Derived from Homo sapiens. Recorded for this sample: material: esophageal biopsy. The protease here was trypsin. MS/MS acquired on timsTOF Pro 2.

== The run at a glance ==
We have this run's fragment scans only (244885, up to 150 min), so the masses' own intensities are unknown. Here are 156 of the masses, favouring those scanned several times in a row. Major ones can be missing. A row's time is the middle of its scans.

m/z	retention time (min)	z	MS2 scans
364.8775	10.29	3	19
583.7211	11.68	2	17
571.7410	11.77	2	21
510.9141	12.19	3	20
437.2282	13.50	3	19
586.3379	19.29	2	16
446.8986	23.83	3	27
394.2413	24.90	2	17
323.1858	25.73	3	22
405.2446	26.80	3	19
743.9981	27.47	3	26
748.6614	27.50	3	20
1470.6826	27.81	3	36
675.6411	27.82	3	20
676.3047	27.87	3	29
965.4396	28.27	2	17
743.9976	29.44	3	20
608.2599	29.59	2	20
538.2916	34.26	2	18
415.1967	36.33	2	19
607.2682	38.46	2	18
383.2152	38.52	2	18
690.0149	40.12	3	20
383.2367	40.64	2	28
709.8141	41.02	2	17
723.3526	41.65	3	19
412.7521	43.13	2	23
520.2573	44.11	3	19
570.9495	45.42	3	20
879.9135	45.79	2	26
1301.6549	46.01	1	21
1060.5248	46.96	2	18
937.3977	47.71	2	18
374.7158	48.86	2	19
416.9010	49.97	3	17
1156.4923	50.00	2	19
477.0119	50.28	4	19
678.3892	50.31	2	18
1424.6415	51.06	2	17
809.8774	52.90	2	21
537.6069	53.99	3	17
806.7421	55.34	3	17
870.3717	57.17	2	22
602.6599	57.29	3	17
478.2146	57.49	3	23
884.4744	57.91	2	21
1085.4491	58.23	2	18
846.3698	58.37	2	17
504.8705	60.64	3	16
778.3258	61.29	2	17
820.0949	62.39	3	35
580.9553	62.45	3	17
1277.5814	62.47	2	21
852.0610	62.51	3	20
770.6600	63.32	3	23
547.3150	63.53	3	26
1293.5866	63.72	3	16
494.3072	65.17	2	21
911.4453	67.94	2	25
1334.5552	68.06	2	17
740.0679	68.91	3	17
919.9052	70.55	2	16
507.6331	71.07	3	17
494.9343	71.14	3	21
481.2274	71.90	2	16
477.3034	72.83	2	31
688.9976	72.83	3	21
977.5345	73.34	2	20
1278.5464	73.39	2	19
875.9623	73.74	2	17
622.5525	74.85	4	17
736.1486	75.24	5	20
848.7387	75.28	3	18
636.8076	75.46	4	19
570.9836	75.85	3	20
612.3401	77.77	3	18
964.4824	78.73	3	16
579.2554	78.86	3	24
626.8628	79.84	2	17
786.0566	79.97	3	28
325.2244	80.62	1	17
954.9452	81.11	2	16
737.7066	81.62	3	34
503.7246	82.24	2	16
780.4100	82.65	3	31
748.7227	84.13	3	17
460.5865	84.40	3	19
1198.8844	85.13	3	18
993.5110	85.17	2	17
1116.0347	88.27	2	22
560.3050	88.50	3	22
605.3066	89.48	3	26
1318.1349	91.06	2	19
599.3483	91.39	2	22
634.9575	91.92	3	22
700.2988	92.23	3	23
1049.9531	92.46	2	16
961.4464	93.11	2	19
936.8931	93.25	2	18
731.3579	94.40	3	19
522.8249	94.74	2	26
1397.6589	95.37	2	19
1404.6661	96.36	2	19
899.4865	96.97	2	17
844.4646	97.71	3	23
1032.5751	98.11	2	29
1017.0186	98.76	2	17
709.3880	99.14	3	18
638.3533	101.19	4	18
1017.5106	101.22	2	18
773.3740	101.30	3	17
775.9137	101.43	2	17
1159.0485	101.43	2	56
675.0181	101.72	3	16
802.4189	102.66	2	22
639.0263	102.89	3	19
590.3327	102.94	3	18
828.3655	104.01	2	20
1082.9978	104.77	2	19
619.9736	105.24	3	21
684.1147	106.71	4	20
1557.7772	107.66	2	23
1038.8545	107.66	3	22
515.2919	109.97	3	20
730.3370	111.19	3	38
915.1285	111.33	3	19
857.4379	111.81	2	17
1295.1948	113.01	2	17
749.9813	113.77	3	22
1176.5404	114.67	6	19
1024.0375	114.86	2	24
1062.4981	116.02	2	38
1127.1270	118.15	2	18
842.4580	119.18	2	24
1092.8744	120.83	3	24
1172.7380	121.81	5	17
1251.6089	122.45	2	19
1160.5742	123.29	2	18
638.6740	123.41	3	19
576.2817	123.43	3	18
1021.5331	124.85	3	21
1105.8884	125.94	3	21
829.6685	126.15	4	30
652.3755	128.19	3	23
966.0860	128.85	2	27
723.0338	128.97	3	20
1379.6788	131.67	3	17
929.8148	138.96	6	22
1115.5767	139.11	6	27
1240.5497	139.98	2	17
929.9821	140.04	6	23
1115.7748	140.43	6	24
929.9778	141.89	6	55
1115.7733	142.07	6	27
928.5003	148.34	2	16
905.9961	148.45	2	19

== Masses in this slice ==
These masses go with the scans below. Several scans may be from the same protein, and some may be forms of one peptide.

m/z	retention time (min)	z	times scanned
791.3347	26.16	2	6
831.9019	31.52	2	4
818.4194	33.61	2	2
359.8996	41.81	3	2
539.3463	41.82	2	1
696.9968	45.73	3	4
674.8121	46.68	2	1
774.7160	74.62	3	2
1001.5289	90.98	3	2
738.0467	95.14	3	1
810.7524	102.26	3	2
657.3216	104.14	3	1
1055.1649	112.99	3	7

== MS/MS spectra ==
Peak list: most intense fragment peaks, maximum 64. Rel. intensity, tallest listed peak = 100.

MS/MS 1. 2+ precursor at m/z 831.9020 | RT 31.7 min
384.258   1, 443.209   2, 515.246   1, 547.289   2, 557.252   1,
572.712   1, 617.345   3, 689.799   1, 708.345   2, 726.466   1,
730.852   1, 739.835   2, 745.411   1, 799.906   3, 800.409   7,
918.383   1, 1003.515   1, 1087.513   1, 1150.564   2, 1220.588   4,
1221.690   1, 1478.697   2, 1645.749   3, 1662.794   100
Likeliest peptide: ALEEAM(ox)EQKAELER
Reliability: 60%
Alternatives: anything else (confidence 40%)
Protein: Myosin-9 (MYH9, P35579), if the peptide is right
What each peak is:
443.209,b4
739.835,y12++
745.411,y6
918.383,b8
1220.588,y10
1478.697,y12
1662.794,parent

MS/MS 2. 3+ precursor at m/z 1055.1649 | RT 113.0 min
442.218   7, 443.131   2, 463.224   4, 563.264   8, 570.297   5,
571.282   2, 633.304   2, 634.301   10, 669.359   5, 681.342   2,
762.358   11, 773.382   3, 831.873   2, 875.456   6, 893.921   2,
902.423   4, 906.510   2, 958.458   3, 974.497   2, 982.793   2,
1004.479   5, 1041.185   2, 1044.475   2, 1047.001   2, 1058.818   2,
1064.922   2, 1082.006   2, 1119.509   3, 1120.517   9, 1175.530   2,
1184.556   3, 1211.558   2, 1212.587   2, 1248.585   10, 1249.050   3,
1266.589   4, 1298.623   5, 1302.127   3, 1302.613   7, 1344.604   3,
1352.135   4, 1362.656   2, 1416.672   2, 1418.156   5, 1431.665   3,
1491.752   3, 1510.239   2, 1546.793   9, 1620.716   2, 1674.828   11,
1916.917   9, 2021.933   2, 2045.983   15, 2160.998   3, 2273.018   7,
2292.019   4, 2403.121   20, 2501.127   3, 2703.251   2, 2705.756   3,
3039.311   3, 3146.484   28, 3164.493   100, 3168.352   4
Likeliest peptide: ALEQQVEEM(ox)KTQLEELEDELQATEDAK
Reliability: 90%
Protein: Myosin-9 (MYH9, P35579)
What each peak is:
563.264,y5
570.297,b5
634.301,y6
669.359,b6
762.358,y7
875.456,y8
958.458,b16++
1004.479,y9
1119.509,y10
1184.556,b10-H2O
1344.604,y12-NH3
1416.672,y24-H2O++
1431.665,b12

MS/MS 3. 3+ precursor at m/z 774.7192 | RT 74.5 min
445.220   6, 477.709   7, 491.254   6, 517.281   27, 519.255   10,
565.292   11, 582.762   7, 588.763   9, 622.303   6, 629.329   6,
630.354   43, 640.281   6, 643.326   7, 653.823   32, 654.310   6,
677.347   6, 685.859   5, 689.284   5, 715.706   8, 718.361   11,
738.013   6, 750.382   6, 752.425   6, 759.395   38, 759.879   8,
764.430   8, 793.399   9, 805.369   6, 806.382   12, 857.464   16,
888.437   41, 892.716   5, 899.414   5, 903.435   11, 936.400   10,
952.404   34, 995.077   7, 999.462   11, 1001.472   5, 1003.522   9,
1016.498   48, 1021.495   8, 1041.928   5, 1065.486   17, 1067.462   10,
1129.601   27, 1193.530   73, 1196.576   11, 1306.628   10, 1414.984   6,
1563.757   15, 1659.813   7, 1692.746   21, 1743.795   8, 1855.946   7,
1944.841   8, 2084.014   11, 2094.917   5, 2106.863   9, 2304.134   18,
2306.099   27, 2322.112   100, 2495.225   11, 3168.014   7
Likeliest peptide: LKSM(ox)EAEM(ox)IQLQEELAAAER
Reliability: 90%
Protein: Myosin-9 (MYH9, P35579)
What each peak is:
517.281,y5
565.292,y10++
588.763,b10-NH3++
629.329,y11++
630.354,y6
653.823,b11++
677.347,y12-NH3++
685.859,y12++
750.382,y13-H2O++
759.395,y7
805.369,b7
888.437,y8
903.435,b15++
952.404,b8
999.462,y9-NH3
1001.472,b18-NH3++
1016.498,y9
1065.486,b9
1129.601,y10
1193.530,b10
1306.628,b11
1563.757,b13
1692.746,b14
2084.014,b19-CH4SO
2322.112,parent

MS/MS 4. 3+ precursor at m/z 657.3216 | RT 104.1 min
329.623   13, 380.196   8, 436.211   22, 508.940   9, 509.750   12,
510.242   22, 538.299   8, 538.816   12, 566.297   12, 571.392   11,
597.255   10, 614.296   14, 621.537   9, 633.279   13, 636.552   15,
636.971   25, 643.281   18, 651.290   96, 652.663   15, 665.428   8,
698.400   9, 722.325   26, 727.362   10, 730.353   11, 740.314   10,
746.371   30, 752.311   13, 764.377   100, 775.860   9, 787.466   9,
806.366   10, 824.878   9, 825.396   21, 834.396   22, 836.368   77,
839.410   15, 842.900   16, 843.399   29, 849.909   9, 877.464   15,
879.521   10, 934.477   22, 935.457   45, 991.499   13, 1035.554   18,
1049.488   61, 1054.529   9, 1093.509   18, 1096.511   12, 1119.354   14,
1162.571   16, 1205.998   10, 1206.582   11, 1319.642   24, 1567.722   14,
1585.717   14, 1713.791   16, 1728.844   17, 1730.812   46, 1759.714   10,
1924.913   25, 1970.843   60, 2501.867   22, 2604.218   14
Likeliest peptide: LQVELDNVTGLLSQSDSK and an aluminium ion in place of three protons (+23.958 Da), position not fixed by the fragments
Reliability: 90%
Protein: Myosin-9 (MYH9, P35579)
What each peak is:
436.211,y4
509.750,y10-NH3++
633.279,y6-H2O
651.290,y6
722.325,b6
730.353,y14-NH3++
746.371,y7-H2O
764.377,y7
806.366,y15-H2O++
836.368,b7
877.464,y8
934.477,y9
935.457,b8
1093.509,b10
1206.582,b11
1728.844,y16

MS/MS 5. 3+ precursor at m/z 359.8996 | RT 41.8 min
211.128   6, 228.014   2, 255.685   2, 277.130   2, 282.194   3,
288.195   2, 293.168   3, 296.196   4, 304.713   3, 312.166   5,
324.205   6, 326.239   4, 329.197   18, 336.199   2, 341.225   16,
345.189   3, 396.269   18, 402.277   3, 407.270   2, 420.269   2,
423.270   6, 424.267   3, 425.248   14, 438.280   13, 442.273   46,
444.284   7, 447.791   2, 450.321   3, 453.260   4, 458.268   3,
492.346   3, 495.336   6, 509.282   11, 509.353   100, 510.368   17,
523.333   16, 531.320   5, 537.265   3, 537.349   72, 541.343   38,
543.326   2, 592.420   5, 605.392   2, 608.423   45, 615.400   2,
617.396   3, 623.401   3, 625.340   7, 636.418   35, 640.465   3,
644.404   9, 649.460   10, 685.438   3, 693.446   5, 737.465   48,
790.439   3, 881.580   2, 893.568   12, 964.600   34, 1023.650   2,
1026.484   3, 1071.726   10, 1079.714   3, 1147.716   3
Likeliest peptide: LARPVVLGPR
Reliability: 99%
Protein: Kallikrein-10 (KLK10, O43240)
What each peak is:
211.128,b4-NH3++
296.196,internal-PVV
312.166,y3-NH3
324.205,b3-NH3
329.197,y3
341.225,b3
420.269,b4-H2O
424.267,y4-H2O
425.248,y4-NH3
438.280,b4
442.273,y4
509.353,a5
537.349,b5
541.343,y5
608.423,a6
636.418,b6
737.465,y7
893.568,y8
964.600,y9

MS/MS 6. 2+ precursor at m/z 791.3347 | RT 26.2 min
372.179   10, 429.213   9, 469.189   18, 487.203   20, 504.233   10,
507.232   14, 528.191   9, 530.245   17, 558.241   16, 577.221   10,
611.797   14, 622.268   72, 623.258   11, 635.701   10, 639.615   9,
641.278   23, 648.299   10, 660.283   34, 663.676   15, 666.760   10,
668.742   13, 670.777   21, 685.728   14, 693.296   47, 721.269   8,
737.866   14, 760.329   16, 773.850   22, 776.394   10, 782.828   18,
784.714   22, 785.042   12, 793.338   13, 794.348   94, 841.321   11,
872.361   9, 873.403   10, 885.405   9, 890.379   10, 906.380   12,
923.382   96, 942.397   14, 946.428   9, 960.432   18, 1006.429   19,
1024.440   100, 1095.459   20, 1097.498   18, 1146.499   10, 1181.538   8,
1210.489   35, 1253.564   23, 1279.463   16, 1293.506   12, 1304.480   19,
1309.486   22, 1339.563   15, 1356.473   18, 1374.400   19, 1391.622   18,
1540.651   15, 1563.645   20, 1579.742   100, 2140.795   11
Likeliest peptide: ELEDATETADAM(ox)NR
Reliability: 99%
Protein: Myosin-9 (MYH9, P35579)
What each peak is:
372.179,b3
469.189,b4-H2O
487.203,b4
507.232,y4
530.245,a5
558.241,b5
622.268,y5
641.278,b6-H2O
693.296,y6
782.828,parent-NH3++
794.348,y7
906.380,y8-NH3
923.382,y8
942.397,b9-H2O
960.432,b9
1006.429,y9-H2O
1024.440,y9
1095.459,y10
1146.499,b11
1210.489,y11
1293.506,b12
1339.563,y12

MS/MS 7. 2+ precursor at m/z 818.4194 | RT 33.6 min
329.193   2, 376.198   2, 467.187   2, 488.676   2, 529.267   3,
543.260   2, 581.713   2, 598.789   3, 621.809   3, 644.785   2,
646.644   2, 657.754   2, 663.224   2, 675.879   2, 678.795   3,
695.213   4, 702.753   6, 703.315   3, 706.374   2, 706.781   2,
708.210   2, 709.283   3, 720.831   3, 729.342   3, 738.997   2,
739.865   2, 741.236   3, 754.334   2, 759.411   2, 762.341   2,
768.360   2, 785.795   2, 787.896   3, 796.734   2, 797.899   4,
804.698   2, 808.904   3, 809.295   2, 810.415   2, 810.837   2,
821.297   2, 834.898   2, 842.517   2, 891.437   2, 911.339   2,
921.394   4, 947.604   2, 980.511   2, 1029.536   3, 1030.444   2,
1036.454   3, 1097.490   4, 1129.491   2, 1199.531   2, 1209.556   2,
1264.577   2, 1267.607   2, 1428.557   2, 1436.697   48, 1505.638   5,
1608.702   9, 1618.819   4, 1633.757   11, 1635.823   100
Likeliest peptide: KAPPLVENEEAEPGR
Reliability: 90%
Protein: PDZ domain-containing protein GIPC1 (GIPC1, O14908)
What each peak is:
329.193,y3
529.267,y5
621.809,y11++
1030.444,y9
1129.491,y10
1436.697,y13
1635.823,parent

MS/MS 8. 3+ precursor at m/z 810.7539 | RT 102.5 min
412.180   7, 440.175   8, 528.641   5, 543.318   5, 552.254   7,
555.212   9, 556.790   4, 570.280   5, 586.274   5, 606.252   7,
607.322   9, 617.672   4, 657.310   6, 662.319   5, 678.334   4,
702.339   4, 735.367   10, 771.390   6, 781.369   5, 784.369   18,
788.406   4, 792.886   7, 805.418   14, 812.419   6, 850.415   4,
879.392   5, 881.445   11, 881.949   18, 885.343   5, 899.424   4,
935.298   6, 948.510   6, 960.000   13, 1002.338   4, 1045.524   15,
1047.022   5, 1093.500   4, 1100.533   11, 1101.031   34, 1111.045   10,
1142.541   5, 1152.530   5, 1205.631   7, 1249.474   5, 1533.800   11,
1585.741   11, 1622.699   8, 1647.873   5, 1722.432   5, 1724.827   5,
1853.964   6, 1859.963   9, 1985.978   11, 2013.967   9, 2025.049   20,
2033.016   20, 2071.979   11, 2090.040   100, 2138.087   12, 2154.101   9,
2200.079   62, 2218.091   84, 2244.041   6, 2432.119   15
Likeliest peptide: VIQGDGVDINTLQEIVEGM(ox)KQK
Reliability: 90%
Protein: Nicotinamide phosphoribosyltransferase (NAMPT, P43490)
What each peak is:
570.280,b6
607.322,y5
784.369,b8
881.445,y15++
881.949,y15++ isotope
948.510,y8
1045.524,y19++
1100.533,y20-H2O++
1101.031,y20-NH3++
1205.631,y10
1533.800,y13
2033.016,y18
2090.040,y19
2138.087,b20-H2O
2154.101,y20-CH4SO
2200.079,y20-H2O
2218.091,y20

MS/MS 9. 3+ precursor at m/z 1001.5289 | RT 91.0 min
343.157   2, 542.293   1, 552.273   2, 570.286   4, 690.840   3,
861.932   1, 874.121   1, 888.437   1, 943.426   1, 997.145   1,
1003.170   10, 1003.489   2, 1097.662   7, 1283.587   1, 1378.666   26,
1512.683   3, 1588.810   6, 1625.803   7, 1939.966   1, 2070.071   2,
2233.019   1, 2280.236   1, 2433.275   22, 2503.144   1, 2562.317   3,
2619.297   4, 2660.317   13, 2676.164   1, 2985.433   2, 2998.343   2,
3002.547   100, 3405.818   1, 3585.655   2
Likeliest peptide: GGLGVGEPGPLGGGGSGGPQM(ox)GLPPPPPALRPR
Reliability: 60%
Alternatives: anything else (confidence 40%)
Protein: PDZ domain-containing protein GIPC1 (GIPC1, O14908), if the peptide is right
What each peak is:
542.293,a7
552.273,b7-H2O
570.286,b7
1097.662,y10
2433.275,y26
2562.317,y27
3002.547,parent

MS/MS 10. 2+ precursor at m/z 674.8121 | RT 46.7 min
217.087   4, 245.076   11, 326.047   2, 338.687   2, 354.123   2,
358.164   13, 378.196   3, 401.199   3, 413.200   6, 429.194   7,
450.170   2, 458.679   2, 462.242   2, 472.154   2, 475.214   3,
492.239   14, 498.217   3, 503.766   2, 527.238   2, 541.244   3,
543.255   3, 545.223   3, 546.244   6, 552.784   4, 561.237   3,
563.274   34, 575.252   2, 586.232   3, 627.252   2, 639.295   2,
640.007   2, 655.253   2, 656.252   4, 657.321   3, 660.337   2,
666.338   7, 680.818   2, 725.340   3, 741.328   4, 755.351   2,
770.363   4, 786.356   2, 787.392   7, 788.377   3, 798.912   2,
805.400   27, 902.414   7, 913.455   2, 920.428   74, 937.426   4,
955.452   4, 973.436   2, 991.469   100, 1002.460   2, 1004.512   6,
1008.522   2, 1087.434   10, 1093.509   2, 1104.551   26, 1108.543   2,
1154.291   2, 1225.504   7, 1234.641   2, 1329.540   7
Likeliest peptide: DELADEIANSSGK
Reliability: 99%
Protein: Myosin-9 (MYH9, P35579)
What each peak is:
245.076,b2
338.687,y7++
358.164,b3
378.196,y4
401.199,a4
429.194,b4
475.214,y5-NH3
492.239,y5
546.244,y6-NH3
552.784,y11++
563.274,y6
655.253,b6-H2O
786.356,b7
787.392,y8-H2O
788.377,y8-NH3
805.400,y8
902.414,y9-H2O
920.428,y9
991.469,y10
1104.551,y11

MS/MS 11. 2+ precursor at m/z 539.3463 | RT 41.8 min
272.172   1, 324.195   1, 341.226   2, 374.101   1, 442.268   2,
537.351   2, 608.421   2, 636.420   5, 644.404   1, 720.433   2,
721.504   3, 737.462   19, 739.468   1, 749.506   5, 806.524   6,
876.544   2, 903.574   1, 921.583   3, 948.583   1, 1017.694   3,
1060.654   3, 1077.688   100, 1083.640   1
Same neutral mass as scan 5, in a different charge state and at about the same time. The peaks in common include that scan's b3, b5, b6 and y7.
Likeliest peptide: LARPVVLGPR
Reliability: 99%
Protein: Kallikrein-10 (KLK10, O43240)
What each peak is:
272.172,y2
341.226,b3
537.351,b5
608.421,a6
636.420,b6
720.433,y7-NH3
721.504,a7
737.462,y7
749.506,b7
806.524,b8
876.544,y8-NH3
903.574,b9
1077.688,parent

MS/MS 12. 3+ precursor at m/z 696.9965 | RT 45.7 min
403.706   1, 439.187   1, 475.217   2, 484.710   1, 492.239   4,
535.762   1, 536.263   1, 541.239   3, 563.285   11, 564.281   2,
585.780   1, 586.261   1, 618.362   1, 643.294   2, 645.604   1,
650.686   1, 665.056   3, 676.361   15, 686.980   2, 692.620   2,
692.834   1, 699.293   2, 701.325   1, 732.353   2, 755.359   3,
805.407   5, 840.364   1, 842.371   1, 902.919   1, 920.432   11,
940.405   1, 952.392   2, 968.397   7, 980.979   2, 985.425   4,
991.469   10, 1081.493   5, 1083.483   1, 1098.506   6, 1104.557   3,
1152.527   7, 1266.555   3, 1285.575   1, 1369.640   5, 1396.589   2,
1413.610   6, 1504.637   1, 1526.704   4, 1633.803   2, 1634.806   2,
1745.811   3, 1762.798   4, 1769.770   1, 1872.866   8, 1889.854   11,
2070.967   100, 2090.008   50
Against scan 10, this peptide measures about 740.36 Da heavier. Shared peaks include that scan's y5, y6, y8, y9, y10 and y11. Moved by the same mass: scan 10's b2 to 985.425 (b8 here), b3 to 1098.506 (b9 here), b7 to 1526.704 (b13 here).
Likeliest peptide: QAQQERDELADEIANSSGK
Reliability: 99%
Protein: Myosin-9 (MYH9, P35579)
What each peak is:
439.187,b4-NH3
475.217,y5-NH3
484.710,b8-NH3++
492.239,y5
541.239,b9-NH3++
563.285,y6
676.361,y7
755.359,b13-NH3++
805.407,y8
920.432,y9
968.397,b8-NH3
980.979,y18++
985.425,b8
991.469,y10
1081.493,b9-NH3
1098.506,b9
1104.557,y11
1152.527,b10-NH3
1266.555,b11-H2O
1396.589,b12-NH3
1413.610,b12
1526.704,b13
1872.866,y17-NH3
1889.854,y17

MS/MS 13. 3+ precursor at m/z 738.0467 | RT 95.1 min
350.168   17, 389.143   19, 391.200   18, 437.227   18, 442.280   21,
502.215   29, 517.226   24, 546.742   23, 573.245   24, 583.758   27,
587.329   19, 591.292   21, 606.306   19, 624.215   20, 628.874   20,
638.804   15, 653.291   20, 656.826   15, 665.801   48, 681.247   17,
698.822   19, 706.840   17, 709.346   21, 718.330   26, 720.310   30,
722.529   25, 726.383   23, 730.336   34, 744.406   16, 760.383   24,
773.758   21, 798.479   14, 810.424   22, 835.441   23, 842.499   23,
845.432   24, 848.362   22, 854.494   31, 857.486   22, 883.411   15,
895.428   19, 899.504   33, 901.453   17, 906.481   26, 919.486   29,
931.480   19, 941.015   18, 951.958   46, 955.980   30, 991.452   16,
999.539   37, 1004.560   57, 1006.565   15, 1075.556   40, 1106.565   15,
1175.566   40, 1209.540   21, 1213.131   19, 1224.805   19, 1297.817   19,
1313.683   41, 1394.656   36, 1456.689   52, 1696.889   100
Likeliest peptide: SEDALGLTITDNGAGYAFIKR
Reliability: 90%
Protein: PDZ domain-containing protein GIPC1 (GIPC1, O14908)
What each peak is:
573.245,b6
606.306,y11++
656.826,y12++
854.494,y7
941.015,y18++
1696.889,y16

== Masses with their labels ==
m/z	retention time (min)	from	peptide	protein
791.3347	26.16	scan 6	ELEDATETADAM(ox)NR	MYH9
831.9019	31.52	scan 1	ALEEAM(ox)EQKAELER (uncertain)	MYH9, if the peptide is right
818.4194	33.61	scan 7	KAPPLVENEEAEPGR	GIPC1
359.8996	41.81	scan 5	LARPVVLGPR	KLK10
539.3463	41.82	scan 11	LARPVVLGPR	KLK10
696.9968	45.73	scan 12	QAQQERDELADEIANSSGK	MYH9
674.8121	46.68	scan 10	DELADEIANSSGK	MYH9
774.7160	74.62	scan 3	LKSM(ox)EAEM(ox)IQLQEELAAAER	MYH9
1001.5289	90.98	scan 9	GGLGVGEPGPLGGGGSGGPQM(ox)GLPPPPPALRPR (uncertain)	GIPC1, if the peptide is right
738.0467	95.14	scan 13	SEDALGLTITDNGAGYAFIKR	GIPC1
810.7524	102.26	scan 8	VIQGDGVDINTLQEIVEGM(ox)KQK	NAMPT
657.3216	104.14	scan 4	LQVELDNVTGLLSQSDSK with an aluminium ion in place of three protons (+23.958 Da); the site is not settled	MYH9
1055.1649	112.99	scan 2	ALEQQVEEM(ox)KTQLEELEDELQATEDAK	MYH9

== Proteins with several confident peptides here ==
- Scans 2, 3, 4, 6, 10 and 12: 6 peptides of Myosin-9 (MYH9, P35579). These scans cover residues 1278-1295, 1529-1555, 1675-1694, 1698-1716 and 1899-1912 of its 1960 residues. Scan 1 may belong here too.
- Scans 7 and 13: 2 peptides of PDZ domain-containing protein GIPC1 (GIPC1, O14908). These scans cover residues 10-24 and 139-159 of its 333 residues. Scan 9 may belong here too.